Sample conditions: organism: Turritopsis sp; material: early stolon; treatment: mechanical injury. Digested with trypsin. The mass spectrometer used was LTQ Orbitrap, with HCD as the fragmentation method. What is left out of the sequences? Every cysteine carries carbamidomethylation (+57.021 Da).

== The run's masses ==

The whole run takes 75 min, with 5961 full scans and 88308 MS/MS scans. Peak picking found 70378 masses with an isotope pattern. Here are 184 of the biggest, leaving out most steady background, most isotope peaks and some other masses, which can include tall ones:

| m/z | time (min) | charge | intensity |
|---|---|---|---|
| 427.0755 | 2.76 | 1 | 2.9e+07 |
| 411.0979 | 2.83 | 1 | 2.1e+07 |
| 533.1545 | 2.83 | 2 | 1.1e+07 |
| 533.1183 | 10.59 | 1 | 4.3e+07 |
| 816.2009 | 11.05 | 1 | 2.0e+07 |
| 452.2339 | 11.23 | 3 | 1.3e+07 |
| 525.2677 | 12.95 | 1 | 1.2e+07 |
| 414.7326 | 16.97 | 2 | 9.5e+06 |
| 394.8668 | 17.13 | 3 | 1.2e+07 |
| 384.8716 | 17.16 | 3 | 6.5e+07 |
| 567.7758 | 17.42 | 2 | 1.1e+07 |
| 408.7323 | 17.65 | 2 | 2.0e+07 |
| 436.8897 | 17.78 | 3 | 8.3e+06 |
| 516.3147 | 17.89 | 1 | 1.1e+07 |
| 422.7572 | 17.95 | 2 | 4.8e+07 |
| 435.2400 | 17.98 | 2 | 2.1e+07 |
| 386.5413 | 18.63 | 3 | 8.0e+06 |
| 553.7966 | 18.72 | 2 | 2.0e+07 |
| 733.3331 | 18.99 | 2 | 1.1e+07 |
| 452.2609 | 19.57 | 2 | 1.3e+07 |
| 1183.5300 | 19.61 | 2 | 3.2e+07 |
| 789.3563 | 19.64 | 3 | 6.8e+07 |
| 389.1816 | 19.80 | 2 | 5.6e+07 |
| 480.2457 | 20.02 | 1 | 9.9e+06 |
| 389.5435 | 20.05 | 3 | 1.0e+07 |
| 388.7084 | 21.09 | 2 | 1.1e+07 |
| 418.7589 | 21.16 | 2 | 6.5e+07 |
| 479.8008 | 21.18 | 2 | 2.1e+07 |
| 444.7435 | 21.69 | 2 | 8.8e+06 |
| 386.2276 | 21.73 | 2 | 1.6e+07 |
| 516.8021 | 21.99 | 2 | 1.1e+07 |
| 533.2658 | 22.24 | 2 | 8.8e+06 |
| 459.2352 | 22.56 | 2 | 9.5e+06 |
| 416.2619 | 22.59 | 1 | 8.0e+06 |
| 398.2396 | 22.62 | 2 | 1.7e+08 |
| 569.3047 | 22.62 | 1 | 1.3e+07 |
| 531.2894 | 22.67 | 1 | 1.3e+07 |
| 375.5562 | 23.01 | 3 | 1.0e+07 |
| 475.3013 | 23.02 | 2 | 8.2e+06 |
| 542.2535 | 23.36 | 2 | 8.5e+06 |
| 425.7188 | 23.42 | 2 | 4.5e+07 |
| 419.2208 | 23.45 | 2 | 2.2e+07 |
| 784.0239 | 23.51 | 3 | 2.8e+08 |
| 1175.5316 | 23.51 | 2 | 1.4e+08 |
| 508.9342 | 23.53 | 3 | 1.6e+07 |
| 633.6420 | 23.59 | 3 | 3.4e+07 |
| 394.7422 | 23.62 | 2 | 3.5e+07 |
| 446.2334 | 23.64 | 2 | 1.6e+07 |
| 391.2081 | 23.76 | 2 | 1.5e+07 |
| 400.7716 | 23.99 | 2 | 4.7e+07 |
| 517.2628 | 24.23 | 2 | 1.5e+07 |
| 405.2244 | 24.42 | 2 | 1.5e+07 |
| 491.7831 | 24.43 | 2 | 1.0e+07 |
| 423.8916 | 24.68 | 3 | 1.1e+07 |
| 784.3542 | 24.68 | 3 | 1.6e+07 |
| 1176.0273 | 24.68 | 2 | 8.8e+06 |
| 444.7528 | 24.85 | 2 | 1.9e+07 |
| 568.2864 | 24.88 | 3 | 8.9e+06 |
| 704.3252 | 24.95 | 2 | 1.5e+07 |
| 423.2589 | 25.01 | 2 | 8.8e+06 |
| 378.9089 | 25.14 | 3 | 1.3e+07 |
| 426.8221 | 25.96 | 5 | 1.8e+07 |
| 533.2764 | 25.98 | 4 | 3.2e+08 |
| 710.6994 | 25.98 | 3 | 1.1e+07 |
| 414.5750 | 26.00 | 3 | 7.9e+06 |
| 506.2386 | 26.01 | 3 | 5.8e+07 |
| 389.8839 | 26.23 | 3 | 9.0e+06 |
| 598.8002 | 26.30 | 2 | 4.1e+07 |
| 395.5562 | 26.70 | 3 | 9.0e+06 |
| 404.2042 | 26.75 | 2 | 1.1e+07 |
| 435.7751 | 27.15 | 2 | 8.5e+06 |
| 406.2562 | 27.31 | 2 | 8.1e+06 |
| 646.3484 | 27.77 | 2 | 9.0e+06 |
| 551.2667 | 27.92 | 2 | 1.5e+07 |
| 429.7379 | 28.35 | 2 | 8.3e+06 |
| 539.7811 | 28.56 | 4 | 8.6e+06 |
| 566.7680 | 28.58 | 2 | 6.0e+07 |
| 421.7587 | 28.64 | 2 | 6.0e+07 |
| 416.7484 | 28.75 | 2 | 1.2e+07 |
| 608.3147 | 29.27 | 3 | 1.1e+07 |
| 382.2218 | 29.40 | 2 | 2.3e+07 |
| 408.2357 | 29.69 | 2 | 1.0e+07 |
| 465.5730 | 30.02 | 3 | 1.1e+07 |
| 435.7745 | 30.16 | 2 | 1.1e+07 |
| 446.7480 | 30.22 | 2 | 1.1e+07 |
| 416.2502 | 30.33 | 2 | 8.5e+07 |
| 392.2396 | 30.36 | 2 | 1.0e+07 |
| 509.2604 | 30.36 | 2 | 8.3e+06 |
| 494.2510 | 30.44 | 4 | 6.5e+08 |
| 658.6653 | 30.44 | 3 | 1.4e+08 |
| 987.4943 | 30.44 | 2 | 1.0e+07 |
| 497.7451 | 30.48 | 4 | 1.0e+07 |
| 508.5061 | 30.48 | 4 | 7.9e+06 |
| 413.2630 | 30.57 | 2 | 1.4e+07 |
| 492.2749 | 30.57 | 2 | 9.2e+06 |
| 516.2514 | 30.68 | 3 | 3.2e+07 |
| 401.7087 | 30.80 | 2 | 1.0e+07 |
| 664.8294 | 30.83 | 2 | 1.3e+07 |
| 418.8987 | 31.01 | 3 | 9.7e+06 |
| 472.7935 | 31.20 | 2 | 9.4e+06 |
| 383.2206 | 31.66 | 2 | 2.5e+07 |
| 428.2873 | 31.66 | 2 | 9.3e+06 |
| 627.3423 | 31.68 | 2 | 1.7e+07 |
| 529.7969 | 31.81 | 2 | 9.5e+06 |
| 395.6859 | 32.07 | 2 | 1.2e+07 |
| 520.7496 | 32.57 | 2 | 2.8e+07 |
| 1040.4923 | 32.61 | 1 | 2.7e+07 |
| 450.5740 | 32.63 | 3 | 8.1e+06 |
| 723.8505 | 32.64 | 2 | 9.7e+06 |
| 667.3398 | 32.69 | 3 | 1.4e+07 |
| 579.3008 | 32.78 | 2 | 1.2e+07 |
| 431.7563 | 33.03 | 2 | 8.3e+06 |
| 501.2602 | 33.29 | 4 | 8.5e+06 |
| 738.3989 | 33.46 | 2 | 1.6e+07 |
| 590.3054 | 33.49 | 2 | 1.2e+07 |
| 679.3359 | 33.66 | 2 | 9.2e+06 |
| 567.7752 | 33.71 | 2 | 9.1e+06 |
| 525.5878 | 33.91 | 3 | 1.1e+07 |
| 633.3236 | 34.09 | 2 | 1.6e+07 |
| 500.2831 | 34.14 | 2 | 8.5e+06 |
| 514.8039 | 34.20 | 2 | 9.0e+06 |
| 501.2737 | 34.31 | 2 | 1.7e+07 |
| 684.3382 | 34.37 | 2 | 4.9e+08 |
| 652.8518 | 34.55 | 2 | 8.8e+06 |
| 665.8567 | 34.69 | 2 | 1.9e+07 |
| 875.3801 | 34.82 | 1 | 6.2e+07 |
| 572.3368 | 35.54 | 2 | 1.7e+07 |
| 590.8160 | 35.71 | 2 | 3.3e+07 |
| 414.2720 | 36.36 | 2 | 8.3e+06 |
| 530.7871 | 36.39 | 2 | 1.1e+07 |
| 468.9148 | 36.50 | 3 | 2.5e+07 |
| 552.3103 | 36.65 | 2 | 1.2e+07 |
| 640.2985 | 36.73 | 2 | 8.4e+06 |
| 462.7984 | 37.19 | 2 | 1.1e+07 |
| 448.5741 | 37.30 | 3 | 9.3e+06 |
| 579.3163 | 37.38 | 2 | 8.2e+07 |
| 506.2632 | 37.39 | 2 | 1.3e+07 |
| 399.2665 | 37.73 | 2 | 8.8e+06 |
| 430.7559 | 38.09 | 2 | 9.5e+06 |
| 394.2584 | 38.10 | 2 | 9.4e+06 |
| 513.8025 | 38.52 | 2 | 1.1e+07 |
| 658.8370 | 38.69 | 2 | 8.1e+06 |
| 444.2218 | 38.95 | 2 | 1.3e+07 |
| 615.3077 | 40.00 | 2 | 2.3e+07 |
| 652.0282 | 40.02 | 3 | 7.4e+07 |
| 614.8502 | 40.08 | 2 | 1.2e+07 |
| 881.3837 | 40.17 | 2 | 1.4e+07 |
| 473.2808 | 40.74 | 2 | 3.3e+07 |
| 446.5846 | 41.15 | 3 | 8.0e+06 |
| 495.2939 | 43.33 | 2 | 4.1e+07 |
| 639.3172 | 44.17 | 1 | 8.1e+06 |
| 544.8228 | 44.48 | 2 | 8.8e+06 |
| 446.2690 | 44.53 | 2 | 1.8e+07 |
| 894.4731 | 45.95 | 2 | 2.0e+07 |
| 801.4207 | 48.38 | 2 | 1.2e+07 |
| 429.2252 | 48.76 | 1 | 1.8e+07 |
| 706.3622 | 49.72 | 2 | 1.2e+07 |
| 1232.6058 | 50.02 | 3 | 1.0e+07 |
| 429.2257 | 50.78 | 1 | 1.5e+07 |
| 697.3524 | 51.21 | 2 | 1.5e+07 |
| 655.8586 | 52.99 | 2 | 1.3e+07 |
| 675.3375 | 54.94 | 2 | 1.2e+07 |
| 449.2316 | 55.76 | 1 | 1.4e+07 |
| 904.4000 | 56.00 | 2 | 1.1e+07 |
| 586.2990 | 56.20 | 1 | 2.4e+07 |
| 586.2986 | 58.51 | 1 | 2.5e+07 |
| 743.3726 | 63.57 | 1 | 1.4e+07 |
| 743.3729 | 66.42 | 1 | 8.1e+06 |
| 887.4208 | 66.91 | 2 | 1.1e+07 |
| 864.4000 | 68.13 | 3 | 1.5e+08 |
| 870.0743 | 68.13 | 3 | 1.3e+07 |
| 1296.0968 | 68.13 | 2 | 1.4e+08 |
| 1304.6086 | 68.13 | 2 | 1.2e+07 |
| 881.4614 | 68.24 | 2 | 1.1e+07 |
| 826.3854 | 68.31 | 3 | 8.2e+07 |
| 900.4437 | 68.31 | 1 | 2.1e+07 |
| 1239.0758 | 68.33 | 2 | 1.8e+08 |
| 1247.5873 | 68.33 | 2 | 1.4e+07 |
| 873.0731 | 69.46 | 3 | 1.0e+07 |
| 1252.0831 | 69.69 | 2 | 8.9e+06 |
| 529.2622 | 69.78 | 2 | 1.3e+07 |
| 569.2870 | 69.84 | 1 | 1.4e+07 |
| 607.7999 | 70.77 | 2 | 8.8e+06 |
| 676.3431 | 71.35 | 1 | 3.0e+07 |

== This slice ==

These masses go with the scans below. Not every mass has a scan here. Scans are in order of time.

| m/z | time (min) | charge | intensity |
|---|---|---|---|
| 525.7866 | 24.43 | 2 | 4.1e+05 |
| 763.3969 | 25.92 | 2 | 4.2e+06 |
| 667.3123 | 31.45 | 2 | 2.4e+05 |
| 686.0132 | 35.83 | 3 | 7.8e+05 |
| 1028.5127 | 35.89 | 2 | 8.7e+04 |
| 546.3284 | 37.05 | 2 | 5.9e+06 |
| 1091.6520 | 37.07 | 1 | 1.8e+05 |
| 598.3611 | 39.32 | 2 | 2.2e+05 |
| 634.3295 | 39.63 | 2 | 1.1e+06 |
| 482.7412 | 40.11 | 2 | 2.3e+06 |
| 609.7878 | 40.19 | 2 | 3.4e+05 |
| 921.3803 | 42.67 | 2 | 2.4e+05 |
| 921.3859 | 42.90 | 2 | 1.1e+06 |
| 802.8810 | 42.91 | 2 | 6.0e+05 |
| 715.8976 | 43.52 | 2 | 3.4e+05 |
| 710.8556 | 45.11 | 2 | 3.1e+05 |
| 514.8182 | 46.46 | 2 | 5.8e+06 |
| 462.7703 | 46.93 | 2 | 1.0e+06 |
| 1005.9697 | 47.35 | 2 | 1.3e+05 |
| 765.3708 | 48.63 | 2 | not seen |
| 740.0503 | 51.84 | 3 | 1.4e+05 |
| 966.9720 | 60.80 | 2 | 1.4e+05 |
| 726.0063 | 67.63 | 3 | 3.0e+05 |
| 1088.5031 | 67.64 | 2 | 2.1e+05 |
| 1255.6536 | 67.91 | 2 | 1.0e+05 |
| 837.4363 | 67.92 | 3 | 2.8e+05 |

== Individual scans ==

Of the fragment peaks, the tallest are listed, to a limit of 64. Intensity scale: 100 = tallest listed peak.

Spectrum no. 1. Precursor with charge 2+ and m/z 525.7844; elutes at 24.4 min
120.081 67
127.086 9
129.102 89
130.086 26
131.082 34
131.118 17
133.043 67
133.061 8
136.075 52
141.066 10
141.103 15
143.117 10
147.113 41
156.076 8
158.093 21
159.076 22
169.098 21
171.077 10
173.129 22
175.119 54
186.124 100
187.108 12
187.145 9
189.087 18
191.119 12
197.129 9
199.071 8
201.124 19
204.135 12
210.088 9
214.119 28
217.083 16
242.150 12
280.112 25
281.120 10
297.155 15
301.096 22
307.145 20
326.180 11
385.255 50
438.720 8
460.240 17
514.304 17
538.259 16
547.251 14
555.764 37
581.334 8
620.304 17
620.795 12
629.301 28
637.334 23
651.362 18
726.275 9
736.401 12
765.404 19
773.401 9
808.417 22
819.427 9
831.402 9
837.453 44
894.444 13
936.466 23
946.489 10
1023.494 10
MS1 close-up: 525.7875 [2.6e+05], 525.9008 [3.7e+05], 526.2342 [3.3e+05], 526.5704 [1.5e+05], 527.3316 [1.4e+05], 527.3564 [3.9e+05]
Labelled peaks: 186.124 a2, 129.102 y1-18, 136.075 imm Y, 837.453 y8, 147.113 y1, 214.119 b2, 130.086 y1-17, 637.334 y6, 620.304 y6-17, 538.259 y5, 297.155 b3-18, 187.108 y2-17, 736.401 y7, 204.135 y2, 819.427 y8-18
Best candidate: NVTVVNGYGK [0.99]

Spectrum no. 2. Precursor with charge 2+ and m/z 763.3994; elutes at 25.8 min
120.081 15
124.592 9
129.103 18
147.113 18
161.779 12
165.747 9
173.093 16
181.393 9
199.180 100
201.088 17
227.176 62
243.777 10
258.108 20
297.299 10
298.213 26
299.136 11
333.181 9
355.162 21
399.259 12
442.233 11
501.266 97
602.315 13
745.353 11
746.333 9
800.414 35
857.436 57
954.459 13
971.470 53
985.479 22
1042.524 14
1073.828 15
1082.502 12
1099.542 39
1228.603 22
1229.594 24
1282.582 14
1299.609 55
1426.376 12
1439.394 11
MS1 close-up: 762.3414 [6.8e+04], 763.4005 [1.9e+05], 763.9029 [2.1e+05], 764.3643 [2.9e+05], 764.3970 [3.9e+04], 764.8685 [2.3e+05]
Labelled peaks: no ion series assigned
Best candidate: unknown

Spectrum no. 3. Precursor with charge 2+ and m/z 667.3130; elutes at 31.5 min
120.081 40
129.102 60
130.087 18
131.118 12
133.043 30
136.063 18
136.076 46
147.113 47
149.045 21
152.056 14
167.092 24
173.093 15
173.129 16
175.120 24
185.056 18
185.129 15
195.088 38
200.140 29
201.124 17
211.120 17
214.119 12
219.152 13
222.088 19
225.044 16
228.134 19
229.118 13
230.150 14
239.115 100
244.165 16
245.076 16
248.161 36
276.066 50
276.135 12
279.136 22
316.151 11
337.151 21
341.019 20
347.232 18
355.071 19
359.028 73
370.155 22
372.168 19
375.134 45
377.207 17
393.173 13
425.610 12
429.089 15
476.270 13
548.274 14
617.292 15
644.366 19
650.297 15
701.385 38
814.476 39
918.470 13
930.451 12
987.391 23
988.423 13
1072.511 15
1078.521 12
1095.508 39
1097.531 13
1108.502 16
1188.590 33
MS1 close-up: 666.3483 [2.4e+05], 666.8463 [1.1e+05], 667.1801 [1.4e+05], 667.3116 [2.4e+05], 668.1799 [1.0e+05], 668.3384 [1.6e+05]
Labelled peaks: 239.115 b2, 129.102 y1-18, 147.113 y1, 1095.508 y9, 248.161 y2, 987.391 b8, 370.155 b3, 130.087 y1-17, 347.232 y3, 211.120 a2, 230.150 y2-18, 476.270 y4
Best candidate: THMEDMIEVTK [0.99]

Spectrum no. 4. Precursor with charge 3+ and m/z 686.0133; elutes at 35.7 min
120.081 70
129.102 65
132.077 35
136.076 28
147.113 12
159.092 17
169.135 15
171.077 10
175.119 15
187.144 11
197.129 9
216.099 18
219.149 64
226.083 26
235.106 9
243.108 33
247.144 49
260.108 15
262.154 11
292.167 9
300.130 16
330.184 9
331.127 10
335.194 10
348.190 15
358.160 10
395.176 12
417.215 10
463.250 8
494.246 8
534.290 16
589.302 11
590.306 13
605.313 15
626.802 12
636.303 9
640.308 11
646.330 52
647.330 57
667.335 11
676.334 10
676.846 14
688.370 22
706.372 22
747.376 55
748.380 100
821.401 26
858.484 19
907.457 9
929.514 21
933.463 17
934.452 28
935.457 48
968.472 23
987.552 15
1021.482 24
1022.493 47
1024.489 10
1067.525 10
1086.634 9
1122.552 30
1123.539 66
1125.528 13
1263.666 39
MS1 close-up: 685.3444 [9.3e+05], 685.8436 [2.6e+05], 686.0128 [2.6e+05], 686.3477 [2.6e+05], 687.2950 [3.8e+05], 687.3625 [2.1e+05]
Labelled peaks: 120.081 imm F, 129.102 y1-18, 1263.666 y12, 243.108 b2, 136.076 imm Y, 226.083 b2-17, 821.401 y8, 968.472 y9, 706.372 y7, 688.370 y7-18, 159.092 y3-18^2, 534.290 y5, 300.130 b3, 260.108 int GMA, 605.313 y17^3, 147.113 y1, 1067.525 y10, 335.194 y3, 907.457 y17^2, 494.246 int MAYK, 463.250 y4
Best candidate: NQGMAYKPVVFDTAAQTSK [0.99]

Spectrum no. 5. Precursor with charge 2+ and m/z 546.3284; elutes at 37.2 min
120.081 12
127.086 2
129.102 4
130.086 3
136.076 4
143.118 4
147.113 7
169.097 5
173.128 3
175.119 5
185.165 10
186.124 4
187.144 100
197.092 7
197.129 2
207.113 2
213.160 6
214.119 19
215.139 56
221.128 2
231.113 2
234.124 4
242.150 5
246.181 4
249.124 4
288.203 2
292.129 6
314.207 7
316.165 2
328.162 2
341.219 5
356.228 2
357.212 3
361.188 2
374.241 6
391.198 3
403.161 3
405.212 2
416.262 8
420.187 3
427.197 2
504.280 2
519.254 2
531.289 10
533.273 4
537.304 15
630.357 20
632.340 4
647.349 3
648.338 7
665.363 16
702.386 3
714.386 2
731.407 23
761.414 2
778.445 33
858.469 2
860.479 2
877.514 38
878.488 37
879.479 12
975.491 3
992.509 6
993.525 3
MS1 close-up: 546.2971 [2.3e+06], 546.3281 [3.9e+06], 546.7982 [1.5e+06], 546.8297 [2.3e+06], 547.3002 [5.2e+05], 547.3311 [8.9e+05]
Labelled peaks: 187.144 a2, 215.139 b2, 877.514 y7, 778.445 y6, 665.363 y5, 537.304 y4, 185.165 int LV-28, 147.113 y1, 314.207 b3, 648.338 y5-17, 213.160 int LV, 292.129 int QY, 374.241 y3, 341.219 int VLQ, 242.150 int LQ, 136.076 imm Y, 246.181 y2, 129.102 y1-18, 533.273 int LQYQ, 420.187 int QYQ, 357.212 y3-17, 130.086 y1-17, 391.198 int YQV, 761.414 y6-17, 356.228 y3-18, 504.280 int VLQY, 405.212 int LQY, 519.254 int QYQV, 197.129 b2-18
Best candidate: TLVLQYQVK [0.99]
Likely also present: VNFTVDQIR, 2+, precursor 546.30. Ions: 175.119 y1, 214.119 b2, 288.203 y2, 361.188 b3, 416.262 y3, 531.289 y4, 630.357 y5, 731.407 y6

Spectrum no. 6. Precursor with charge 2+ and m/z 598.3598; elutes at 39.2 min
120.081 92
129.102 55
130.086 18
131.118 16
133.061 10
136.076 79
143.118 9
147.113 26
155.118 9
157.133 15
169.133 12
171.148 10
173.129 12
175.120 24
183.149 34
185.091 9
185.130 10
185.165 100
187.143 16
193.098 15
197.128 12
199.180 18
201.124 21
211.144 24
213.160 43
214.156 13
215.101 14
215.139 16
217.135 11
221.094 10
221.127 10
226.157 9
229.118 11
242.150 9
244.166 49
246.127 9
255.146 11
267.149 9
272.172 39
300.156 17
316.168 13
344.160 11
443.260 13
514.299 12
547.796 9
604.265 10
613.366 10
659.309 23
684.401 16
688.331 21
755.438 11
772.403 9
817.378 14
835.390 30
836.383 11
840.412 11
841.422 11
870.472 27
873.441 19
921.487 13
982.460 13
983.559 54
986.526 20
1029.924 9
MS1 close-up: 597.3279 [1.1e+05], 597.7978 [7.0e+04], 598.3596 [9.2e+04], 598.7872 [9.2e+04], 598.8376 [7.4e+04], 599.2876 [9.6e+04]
Labelled peaks: 185.165 a2, 129.102 y1-18, 983.559 y11, 244.166 y2, 213.160 b2, 870.472 y10, 147.113 y1, 130.086 y1-17, 300.156 int LDA, 684.401 y8, 443.260 y5, 514.299 y6, 755.438 y9, 613.366 y7, 242.150 int AAV, 226.157 y2-18
Best candidate: LVLDAAVAAGAPK [0.99]

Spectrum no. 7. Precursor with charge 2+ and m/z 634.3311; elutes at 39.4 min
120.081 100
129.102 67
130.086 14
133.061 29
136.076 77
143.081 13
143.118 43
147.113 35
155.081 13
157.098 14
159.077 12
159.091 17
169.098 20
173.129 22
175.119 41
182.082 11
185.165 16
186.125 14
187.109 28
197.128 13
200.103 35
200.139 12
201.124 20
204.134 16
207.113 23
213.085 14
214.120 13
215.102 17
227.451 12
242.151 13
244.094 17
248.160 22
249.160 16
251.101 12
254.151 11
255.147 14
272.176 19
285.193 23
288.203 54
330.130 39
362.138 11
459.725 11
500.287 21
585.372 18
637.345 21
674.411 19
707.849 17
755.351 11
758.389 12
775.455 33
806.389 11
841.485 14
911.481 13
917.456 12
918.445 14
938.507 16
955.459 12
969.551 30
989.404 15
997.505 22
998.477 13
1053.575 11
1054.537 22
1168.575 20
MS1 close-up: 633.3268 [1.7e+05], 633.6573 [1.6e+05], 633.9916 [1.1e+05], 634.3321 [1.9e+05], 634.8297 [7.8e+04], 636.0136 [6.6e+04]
Labelled peaks: 136.076 imm Y, 129.102 y1-18, 330.130 b3, 147.113 y1, 775.455 y7, 187.109 a2, 248.160 y2, 1168.575 y10, 674.411 y6, 215.102 b2, 938.507 y8, 130.086 y1-17
Best candidate: VDDYTVDLVTK [0.99]

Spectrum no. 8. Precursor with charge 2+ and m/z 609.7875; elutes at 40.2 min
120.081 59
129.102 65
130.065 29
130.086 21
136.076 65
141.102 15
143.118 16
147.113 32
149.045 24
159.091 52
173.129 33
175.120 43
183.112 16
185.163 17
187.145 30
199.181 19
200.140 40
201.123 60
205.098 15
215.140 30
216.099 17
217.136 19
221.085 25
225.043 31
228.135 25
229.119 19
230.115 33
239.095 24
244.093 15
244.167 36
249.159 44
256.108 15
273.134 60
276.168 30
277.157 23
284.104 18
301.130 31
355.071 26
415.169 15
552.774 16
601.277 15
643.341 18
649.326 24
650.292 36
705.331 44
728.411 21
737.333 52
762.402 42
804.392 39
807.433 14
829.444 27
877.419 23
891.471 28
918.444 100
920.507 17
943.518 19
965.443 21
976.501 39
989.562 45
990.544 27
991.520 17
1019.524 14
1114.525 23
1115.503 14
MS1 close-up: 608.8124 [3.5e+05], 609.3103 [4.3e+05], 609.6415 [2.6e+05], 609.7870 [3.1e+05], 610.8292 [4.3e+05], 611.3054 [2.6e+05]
Labelled peaks: 918.444 y7, 273.134 a2, 159.091 imm W, 705.331 y5, 175.120 y1, 804.392 y6, 301.130 b2, 276.168 y2, 284.104 b2-17, 552.774 y8^2, 415.169 b3, 601.277 precursor-17^2
Best candidate: NWNVNWETR [0.99]

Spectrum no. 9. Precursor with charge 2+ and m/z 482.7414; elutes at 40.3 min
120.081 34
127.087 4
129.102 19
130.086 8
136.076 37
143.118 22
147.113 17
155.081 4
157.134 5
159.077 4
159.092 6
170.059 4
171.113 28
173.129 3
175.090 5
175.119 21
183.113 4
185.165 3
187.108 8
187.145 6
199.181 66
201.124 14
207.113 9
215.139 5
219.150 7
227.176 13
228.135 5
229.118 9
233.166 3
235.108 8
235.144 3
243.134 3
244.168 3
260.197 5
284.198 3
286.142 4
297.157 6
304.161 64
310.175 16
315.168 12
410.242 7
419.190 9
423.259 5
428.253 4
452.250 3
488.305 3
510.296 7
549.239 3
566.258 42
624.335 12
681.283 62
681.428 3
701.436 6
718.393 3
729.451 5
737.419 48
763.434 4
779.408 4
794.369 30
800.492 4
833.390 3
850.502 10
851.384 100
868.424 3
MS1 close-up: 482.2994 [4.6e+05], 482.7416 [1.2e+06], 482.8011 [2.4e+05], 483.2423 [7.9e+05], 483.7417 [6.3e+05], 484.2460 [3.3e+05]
Labelled peaks: 851.384 y7, 304.161 y2, 681.283 y5, 566.258 y4, 120.081 imm F, 794.369 y6, 171.113 b2, 143.118 a2, 175.119 y1, 201.124 int LD-28, 229.118 int LD, 419.190 y3, 286.142 int GLD, 833.390 y7-18, 549.239 y4-17, 284.198 b3
Best candidate: LGLDFDER [0.99]

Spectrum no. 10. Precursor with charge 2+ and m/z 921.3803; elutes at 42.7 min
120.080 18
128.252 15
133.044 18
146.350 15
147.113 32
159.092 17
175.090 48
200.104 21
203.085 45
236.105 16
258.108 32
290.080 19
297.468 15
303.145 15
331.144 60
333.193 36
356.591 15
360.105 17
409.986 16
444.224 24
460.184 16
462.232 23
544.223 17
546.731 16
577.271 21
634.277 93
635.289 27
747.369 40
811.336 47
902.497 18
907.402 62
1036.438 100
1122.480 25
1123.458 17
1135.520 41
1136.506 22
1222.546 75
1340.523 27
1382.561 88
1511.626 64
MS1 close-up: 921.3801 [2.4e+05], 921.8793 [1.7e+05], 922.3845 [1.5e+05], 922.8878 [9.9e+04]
Labelled peaks: 1382.561 y11, 1222.546 y10, 1511.626 y12, 331.144 b3, 175.090 a2, 811.336 y13-18^2, 203.085 b2, 1135.520 y9, 333.193 y2, 147.113 y1, 258.108 int QE, 444.224 y3-18, 462.232 y3, 200.104 int AQ, 290.080 int EC, 133.044 imm C(cam), 159.092 imm W, 460.184 b4, 303.145 a3
Best candidate: MAQECSAECLGE(me)EWK [0.45]; else MAQECSAE(me)CLGEEWK [0.40]; else other [0.15]

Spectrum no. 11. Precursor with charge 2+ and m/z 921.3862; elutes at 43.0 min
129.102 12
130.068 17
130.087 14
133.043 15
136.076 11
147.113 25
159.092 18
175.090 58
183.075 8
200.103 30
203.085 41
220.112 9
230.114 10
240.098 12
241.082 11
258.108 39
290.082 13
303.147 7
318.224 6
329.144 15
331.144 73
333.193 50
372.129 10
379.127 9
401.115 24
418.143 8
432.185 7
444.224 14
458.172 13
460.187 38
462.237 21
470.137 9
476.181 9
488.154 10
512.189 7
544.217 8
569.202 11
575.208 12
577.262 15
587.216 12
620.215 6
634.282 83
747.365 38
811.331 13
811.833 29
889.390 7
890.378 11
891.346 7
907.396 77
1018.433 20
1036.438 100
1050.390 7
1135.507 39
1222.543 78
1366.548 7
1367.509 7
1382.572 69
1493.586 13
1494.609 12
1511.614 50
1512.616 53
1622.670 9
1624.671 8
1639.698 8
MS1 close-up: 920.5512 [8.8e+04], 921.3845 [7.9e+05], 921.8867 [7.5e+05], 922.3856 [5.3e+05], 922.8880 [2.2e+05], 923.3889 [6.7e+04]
Labelled peaks: 1222.543 y10, 331.144 b3, 1382.572 y11, 175.090 a2, 1512.616 y12 M+1, 1511.614 y12, 333.193 y2, 203.085 b2, 1135.507 y9, 258.108 int QE, 460.187 b4, 200.103 int AQ, 811.833 y13-17^2, 147.113 y1, 462.237 y3, 159.092 imm W, 329.144 int AQE, 133.043 imm C(cam), 130.087 y1-17, 444.224 y3-18, 811.331 y13-18^2, 290.082 int EC, 240.098 int QE-18, 129.102 y1-18, 230.114 int QE-28, 303.147 a3, 620.215 b5
Best candidate: MAQECSAECLGE(me)EWK [0.45]; else MAQECSAE(me)CLGEEWK [0.40]; else other [0.15]

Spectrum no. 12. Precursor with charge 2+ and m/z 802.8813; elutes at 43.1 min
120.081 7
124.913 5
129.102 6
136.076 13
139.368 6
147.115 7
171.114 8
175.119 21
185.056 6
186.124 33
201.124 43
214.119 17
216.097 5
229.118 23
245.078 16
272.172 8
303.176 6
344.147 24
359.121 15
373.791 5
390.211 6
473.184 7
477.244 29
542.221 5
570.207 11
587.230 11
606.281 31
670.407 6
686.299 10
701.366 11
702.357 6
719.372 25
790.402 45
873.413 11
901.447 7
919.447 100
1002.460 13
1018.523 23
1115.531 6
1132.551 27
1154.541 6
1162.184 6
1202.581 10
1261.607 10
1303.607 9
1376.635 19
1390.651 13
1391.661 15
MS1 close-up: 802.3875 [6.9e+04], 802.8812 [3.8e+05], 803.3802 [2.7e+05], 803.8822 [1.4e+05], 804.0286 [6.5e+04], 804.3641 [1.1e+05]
Labelled peaks: 201.124 a2, 1132.551 y10, 344.147 b3, 229.118 b2, 1018.523 y9, 175.119 y1, 1376.635 y12, 359.121 int DEN, 570.207 b5-17, 587.230 b5, 1261.607 y11, 473.184 b4, 1115.531 y10-17, 303.176 y2
Best candidate: DLDENTE(me)ALESAQR [0.20]; else DLDENTEALE(me)SAQR [0.20]; else other [0.60]

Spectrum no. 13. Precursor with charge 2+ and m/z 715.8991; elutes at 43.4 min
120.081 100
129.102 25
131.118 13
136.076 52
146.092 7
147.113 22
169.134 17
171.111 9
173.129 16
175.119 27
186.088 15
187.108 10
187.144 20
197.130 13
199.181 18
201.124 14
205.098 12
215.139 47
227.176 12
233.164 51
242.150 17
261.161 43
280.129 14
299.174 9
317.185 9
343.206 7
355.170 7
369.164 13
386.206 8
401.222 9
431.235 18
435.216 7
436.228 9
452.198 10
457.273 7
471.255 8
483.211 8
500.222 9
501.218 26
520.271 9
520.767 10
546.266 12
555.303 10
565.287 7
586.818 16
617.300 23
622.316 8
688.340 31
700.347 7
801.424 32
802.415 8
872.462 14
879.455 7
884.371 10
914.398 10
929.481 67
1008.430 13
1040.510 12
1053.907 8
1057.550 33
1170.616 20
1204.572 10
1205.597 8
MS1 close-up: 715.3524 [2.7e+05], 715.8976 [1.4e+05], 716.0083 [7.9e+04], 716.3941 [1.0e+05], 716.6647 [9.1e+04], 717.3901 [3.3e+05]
Labelled peaks: 120.081 imm F, 929.481 y9, 233.164 a2, 261.161 b2, 1057.550 y10, 801.424 y7, 688.340 y6, 175.119 y1, 617.300 y5, 1170.616 y11, 431.235 y3, 242.150 int LQ, 186.088 int QG, 872.462 y8, 546.266 y4, 1040.510 y10-17, 520.767 y10-17^2, 520.271 y10-18^2, 299.174 int LQG
Best candidate: LFLQGALAADQQR [0.99]

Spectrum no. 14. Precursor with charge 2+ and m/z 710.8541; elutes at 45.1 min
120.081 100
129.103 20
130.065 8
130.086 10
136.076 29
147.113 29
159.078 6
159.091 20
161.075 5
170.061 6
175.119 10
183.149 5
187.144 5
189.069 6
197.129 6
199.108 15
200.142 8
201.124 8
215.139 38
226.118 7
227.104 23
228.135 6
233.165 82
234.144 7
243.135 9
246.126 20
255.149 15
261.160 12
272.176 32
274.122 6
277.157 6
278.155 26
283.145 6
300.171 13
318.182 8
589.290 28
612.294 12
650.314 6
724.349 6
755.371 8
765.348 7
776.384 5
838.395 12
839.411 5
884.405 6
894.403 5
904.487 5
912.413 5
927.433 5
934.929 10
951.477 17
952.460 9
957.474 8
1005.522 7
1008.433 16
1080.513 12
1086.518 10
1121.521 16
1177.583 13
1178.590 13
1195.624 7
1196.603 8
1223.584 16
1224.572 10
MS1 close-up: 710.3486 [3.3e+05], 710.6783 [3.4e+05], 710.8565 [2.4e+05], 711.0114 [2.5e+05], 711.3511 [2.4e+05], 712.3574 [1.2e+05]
Labelled peaks: 120.081 imm F, 215.139 a2, 147.113 y1, 589.290 y10^2, 129.103 y1-18, 951.477 y8, 1178.590 y10 M+1, 1177.583 y10, 1080.513 y9, 838.395 y7, 130.086 y1-17, 243.135 b2, 234.144 y2, 724.349 y6
Best candidate: ELPELNDEFVSK via the M+1 peak [0.99]

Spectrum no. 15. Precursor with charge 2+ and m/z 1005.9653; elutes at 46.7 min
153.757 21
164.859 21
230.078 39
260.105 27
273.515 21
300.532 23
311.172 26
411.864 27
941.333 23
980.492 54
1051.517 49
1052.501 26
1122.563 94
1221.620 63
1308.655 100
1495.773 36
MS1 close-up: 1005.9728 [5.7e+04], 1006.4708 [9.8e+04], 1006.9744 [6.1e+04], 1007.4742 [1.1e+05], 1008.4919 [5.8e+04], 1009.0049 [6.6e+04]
Labelled peaks: 1308.655 y12, 1122.563 y10, 1221.620 y11, 980.492 y8, 1051.517 y9, 230.078 b2
Best candidate: NDADTWSVAASYQINEAR [0.90]

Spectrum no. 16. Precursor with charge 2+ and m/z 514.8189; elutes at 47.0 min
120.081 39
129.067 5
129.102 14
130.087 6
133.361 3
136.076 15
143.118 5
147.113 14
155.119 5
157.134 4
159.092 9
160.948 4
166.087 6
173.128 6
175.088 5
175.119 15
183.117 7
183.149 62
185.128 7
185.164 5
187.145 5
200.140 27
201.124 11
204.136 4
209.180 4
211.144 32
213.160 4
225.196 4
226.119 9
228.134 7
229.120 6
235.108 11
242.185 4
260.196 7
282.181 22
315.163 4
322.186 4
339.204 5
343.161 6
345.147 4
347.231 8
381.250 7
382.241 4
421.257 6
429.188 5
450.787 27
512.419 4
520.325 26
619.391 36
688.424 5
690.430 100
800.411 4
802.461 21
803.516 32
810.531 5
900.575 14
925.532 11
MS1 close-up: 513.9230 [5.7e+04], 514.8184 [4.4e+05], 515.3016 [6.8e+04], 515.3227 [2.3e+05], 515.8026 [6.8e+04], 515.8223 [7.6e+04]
Labelled peaks: 690.430 y6, 183.149 int PL-28, 120.081 imm F, 619.391 y5, 803.516 y7, 211.144 int PL, 450.787 y8^2, 520.325 y4, 282.181 int APL, 175.119 y1, 900.575 y8, 226.119 b3, 185.128 int LA, 381.250 int PLAV, 421.257 y3, 129.067 b2, 339.204 b4, 322.186 y2, 157.134 int LA-28
Best candidate: GAPLAVVVFR [0.99]

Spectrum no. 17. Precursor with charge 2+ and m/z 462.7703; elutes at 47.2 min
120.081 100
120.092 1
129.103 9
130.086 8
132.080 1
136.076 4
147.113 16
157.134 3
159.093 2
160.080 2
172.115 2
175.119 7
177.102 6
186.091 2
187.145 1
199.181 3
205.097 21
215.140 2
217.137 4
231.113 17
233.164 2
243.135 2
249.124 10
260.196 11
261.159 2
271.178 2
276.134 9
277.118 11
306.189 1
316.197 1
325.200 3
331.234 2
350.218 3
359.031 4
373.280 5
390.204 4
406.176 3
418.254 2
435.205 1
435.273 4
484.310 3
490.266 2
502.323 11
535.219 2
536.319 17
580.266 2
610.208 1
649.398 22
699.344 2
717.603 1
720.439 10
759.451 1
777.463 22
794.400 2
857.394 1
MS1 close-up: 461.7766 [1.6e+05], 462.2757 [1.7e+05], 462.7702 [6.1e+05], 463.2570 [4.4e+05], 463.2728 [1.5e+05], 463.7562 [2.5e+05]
Labelled peaks: 120.081 imm F, 649.398 y5, 777.463 y7, 205.097 b2, 231.113 int TF-18, 536.319 y4, 720.439 y6, 249.124 int TF, 276.134 b3, 175.119 y1, 177.102 a2, 435.273 y3, 261.159 int FI, 215.140 int LT, 271.178 y2-17, 233.164 int FI-28, 490.266 b5, 316.197 y5-18^2, 759.451 y7-18, 187.145 int LT-28
Best candidate: FGALTFIR [0.99]

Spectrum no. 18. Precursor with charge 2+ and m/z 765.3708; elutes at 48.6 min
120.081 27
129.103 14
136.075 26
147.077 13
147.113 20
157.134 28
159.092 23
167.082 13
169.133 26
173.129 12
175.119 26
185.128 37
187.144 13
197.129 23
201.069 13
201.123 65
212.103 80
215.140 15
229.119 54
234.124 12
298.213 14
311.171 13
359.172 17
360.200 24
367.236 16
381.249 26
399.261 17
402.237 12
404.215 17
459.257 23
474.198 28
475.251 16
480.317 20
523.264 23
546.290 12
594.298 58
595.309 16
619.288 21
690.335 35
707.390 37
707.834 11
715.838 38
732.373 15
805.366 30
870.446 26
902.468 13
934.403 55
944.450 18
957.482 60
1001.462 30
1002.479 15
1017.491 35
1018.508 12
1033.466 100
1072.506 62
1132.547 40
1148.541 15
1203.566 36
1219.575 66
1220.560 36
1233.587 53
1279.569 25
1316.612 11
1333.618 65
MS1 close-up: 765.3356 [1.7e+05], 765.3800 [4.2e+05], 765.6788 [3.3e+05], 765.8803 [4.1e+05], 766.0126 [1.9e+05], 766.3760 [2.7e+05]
Labelled peaks: 1001.462 y10, 120.081 imm F, 1279.569 y12, 459.257 y5, 619.288 y6, 147.113 y1, 944.450 y9, 732.373 y7, 1148.541 y11, 129.103 y1-18, 402.237 y4
Best candidate: HIMFGPDICGPGTK [0.90]

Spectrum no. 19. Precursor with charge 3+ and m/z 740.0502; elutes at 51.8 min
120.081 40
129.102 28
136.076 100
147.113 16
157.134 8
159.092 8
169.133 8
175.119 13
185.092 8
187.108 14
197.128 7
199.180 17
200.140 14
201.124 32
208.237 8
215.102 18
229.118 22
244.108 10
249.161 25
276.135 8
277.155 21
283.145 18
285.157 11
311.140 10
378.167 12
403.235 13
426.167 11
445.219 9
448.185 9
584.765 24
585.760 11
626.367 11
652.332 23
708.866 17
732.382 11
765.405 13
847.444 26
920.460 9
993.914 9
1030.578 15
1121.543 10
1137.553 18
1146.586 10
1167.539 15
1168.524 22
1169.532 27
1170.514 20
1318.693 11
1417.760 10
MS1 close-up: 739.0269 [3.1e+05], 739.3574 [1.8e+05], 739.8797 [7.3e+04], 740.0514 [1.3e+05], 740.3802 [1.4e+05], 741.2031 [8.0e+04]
Labelled peaks: 136.076 imm Y, 120.081 imm F, 129.102 y1-18, 215.102 b2, 708.866 y13^2, 147.113 y1, 187.108 a2, 403.235 y4, 765.405 y14^2, 378.167 b3, 426.167 int DYF, 732.382 y7, 920.460 y16^2
Best candidate: VDYFYIVNDDKIDTLGAQK via the M+1 peak [0.90]

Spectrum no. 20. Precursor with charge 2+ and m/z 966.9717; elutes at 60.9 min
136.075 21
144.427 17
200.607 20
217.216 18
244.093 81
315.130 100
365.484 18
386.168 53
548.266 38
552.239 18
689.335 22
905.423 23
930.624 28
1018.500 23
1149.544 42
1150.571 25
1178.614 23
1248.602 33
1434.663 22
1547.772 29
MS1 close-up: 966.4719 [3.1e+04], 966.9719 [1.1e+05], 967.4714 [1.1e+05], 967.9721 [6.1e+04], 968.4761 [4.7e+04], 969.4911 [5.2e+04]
Labelled peaks: 315.130 b3, 244.093 b2, 386.168 b4, 1149.544 y10, 548.266 y5, 1248.602 y11, 1547.772 y14, 905.423 y8, 1018.500 y9, 1434.663 y13
Best candidate: DQAAIDAVMIELDGTENK [0.99]

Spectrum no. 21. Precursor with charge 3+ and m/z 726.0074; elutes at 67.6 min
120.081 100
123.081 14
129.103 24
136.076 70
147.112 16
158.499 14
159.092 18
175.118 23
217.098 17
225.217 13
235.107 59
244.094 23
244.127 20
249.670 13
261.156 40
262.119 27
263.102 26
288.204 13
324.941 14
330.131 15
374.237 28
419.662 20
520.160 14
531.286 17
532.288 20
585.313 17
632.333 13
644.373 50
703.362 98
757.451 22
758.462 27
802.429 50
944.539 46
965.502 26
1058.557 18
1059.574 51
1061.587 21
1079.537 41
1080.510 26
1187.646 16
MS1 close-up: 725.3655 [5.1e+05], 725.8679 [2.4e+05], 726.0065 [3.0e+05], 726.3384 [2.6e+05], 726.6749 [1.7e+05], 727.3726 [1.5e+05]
Labelled peaks: 120.081 imm F, 703.362 y6, 136.076 imm Y, 235.107 int FS, 802.429 y7, 1079.537 y9, 261.156 y2, 374.237 y3, 262.119 b2, 965.502 y8, 129.103 y1-18, 244.127 y2-17, 217.098 int FS-18, 147.112 y1, 330.131 int AEE, 632.333 y5
Best candidate: FNMDNFSAAVNYVAEELNK [0.99]

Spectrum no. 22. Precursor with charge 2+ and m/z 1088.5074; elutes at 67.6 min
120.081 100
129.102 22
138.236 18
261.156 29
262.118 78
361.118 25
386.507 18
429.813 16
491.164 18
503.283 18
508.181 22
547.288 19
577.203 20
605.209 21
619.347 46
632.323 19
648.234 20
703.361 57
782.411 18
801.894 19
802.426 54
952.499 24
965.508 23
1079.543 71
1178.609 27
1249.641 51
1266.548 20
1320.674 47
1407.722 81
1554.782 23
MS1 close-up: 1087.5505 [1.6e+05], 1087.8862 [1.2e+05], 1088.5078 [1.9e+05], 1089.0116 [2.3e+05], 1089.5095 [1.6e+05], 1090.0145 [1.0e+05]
The same neutral mass as scan 21, at another charge and at about the same time. The peaks in common include scan 21's b2, y2, y5, y6, y7, y8 and y9.
Labelled peaks: 120.081 imm F, 1407.722 y13, 262.118 b2, 1079.543 y9, 703.361 y6, 802.426 y7, 1249.641 y11, 1320.674 y12, 261.156 y2, 1178.609 y10, 361.118 int NMD, 1554.782 y14, 965.508 y8, 508.181 b4, 129.102 y1-18, 605.209 b5-17, 632.323 y5, 491.164 b4-17, 503.283 y4
Best candidate: FNMDNFSAAVNYVAEELNK [0.99]

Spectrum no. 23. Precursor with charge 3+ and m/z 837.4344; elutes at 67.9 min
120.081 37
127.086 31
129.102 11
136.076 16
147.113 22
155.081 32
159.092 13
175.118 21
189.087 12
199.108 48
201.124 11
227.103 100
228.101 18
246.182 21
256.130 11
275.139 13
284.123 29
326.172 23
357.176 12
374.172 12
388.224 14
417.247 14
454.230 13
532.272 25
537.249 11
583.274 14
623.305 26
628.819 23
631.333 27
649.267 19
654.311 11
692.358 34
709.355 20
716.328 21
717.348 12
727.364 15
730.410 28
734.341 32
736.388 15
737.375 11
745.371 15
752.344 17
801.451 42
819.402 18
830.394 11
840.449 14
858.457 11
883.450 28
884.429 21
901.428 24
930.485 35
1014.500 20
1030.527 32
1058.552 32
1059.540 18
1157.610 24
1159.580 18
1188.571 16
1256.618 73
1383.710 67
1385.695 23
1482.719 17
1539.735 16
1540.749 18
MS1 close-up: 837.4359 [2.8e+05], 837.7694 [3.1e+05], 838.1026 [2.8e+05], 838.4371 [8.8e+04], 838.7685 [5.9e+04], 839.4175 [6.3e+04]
Labelled peaks: 1256.618 y10, 120.081 imm F, 1030.527 y8, 284.123 int GPE, 883.450 y7, 623.305 y5, 628.819 y10^2, 147.113 y1, 246.182 y2, 1159.580 y9, 1540.749 y13 M+1, 228.101 b3-18, 1482.719 y12, 1539.735 y13, 736.388 y6, 727.364 b8-18, 745.371 b8, 840.449 b9-18, 189.087 b2, 374.172 int PEF, 357.176 int GIAD, 858.457 b9, 129.102 y1-18
Best candidate: STGIADTVLIGPEPEFFLFDDVK [0.99]

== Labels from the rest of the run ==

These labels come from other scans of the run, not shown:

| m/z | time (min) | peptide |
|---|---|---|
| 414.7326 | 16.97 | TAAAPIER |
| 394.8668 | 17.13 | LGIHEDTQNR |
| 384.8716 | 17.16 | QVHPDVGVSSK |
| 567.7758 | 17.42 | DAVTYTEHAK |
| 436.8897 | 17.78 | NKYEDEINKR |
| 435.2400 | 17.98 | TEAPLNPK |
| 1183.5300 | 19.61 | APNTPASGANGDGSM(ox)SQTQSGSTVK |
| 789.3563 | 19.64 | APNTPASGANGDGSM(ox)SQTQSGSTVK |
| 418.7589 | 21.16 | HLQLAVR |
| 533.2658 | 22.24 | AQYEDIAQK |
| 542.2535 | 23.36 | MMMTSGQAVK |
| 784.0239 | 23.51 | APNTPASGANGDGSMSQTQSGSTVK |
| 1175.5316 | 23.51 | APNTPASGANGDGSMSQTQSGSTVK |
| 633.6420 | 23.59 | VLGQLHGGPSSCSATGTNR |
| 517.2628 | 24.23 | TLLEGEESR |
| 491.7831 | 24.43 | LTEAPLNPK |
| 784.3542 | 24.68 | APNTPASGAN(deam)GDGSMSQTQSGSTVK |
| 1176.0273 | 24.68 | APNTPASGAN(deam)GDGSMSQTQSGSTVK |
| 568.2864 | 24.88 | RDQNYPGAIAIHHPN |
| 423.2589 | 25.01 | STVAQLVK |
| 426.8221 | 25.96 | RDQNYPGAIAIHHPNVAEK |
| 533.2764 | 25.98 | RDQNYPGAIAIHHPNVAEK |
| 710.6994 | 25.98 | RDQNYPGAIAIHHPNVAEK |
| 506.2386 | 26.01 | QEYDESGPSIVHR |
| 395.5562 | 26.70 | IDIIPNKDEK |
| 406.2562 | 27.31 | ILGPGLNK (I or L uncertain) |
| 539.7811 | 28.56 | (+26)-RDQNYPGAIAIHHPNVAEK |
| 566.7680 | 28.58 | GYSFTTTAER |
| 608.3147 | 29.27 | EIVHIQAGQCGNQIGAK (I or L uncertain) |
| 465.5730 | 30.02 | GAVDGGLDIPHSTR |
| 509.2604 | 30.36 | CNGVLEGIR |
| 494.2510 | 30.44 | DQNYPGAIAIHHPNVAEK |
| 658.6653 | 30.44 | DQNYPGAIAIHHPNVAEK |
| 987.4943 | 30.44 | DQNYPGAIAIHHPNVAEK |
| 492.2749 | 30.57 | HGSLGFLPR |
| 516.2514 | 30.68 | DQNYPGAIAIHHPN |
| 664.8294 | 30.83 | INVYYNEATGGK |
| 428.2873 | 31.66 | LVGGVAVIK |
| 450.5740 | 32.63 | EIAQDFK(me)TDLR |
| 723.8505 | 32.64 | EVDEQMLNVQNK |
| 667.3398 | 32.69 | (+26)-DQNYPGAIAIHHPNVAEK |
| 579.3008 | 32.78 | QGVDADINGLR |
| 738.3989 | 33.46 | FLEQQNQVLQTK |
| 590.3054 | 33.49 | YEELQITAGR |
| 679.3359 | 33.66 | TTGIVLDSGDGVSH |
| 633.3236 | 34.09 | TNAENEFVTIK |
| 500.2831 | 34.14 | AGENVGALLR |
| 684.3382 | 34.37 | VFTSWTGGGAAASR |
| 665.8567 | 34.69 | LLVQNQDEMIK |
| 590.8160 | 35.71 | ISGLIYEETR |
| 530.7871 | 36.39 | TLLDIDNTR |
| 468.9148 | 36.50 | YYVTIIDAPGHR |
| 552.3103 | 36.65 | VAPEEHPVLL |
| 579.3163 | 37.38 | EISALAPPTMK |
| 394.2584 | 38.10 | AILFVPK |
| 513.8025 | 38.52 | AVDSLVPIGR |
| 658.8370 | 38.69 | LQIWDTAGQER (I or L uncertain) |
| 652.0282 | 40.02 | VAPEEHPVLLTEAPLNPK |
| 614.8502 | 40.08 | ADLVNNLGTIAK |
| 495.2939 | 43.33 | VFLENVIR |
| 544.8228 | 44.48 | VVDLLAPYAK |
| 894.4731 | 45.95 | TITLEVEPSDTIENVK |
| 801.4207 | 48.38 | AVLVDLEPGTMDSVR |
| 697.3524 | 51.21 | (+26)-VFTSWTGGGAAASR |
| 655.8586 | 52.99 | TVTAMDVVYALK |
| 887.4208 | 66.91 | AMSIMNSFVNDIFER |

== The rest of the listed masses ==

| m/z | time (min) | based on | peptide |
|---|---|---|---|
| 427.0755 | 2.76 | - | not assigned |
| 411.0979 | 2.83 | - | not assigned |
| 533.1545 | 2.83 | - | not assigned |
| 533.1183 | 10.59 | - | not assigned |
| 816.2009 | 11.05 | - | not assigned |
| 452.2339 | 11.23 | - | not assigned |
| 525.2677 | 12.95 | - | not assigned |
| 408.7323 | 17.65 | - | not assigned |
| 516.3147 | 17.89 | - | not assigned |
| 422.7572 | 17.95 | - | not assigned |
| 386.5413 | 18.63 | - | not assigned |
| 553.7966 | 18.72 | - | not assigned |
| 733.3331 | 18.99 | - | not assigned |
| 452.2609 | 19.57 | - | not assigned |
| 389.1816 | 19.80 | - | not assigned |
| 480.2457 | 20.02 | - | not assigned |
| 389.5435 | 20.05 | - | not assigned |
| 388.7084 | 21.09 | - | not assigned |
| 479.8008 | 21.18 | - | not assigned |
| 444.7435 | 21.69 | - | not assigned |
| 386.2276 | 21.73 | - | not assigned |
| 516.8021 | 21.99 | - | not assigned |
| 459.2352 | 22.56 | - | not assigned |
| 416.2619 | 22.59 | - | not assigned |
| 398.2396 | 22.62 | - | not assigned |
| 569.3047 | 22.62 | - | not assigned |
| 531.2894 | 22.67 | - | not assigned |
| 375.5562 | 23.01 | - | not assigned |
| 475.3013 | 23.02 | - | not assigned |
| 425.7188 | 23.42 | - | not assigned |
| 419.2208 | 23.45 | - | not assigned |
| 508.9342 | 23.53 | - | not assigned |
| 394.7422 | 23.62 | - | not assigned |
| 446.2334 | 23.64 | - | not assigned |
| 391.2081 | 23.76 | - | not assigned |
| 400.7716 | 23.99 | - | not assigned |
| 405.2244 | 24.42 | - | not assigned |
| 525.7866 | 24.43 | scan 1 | NVTVVNGYGK |
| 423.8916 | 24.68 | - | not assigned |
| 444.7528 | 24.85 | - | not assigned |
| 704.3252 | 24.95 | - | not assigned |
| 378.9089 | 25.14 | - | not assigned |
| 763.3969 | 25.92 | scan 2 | not assigned |
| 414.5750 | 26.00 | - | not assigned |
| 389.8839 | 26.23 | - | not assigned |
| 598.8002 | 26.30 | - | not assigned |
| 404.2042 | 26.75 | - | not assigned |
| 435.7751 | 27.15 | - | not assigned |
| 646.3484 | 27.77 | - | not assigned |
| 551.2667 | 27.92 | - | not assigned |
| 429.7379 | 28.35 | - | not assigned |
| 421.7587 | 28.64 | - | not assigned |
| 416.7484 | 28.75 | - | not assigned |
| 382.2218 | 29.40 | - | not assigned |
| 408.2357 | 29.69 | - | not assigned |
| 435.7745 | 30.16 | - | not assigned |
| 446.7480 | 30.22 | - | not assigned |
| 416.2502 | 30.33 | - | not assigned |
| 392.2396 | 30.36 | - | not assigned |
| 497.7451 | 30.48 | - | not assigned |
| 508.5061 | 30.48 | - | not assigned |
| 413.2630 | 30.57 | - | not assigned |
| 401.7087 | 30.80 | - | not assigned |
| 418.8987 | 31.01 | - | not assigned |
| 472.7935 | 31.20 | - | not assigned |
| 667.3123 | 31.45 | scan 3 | THMEDMIEVTK |
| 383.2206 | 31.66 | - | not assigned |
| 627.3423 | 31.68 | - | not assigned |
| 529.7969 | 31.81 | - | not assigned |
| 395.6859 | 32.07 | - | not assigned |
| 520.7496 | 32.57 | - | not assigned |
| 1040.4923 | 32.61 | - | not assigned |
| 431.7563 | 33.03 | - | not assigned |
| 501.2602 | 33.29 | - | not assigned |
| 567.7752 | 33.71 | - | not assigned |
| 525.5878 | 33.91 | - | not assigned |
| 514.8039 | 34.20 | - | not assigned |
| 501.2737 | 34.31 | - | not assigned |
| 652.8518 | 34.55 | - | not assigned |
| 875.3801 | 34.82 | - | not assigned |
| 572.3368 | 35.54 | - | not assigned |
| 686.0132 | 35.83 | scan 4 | NQGMAYKPVVFDTAAQTSK |
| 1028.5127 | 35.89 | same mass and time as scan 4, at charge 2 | NQGMAYKPVVFDTAAQTSK |
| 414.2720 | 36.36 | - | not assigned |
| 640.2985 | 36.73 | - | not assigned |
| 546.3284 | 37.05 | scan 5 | TLVLQYQVK |
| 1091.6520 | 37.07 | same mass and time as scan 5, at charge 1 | TLVLQYQVK |
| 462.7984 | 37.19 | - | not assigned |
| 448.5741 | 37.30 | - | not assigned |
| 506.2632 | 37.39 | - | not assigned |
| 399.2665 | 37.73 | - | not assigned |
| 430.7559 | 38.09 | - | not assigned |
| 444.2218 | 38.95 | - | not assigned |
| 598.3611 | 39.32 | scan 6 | LVLDAAVAAGAPK |
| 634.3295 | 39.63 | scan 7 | VDDYTVDLVTK |
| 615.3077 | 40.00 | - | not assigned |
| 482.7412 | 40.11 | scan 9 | LGLDFDER |
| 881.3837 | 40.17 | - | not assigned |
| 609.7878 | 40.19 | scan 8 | NWNVNWETR |
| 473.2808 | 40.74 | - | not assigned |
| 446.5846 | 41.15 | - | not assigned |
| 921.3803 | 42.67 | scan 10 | MAQECSAECLGE(me)EWK (site uncertain) |
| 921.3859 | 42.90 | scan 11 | MAQECSAECLGE(me)EWK (site uncertain) |
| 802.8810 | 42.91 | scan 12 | DLDENTE(me)ALESAQR (only a guess) |
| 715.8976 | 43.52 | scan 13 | LFLQGALAADQQR |
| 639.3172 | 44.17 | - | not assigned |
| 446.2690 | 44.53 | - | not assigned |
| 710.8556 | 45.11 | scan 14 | ELPELNDEFVSK via the M+1 peak |
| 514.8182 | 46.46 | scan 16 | GAPLAVVVFR |
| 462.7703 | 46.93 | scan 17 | FGALTFIR |
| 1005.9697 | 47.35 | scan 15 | NDADTWSVAASYQINEAR |
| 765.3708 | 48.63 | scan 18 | HIMFGPDICGPGTK |
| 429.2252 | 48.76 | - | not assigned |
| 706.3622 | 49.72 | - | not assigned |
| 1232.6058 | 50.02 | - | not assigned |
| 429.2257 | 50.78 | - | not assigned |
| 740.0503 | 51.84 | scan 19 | VDYFYIVNDDKIDTLGAQK via the M+1 peak |
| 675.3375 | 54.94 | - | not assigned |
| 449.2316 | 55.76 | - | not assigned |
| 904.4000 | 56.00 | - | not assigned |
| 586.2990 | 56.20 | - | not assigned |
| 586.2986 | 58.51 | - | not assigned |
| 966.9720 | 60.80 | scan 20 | DQAAIDAVMIELDGTENK |
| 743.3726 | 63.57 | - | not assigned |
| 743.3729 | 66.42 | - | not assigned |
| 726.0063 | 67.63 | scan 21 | FNMDNFSAAVNYVAEELNK |
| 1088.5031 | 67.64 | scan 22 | FNMDNFSAAVNYVAEELNK |
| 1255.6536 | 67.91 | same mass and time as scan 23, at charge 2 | STGIADTVLIGPEPEFFLFDDVK |
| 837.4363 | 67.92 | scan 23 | STGIADTVLIGPEPEFFLFDDVK |
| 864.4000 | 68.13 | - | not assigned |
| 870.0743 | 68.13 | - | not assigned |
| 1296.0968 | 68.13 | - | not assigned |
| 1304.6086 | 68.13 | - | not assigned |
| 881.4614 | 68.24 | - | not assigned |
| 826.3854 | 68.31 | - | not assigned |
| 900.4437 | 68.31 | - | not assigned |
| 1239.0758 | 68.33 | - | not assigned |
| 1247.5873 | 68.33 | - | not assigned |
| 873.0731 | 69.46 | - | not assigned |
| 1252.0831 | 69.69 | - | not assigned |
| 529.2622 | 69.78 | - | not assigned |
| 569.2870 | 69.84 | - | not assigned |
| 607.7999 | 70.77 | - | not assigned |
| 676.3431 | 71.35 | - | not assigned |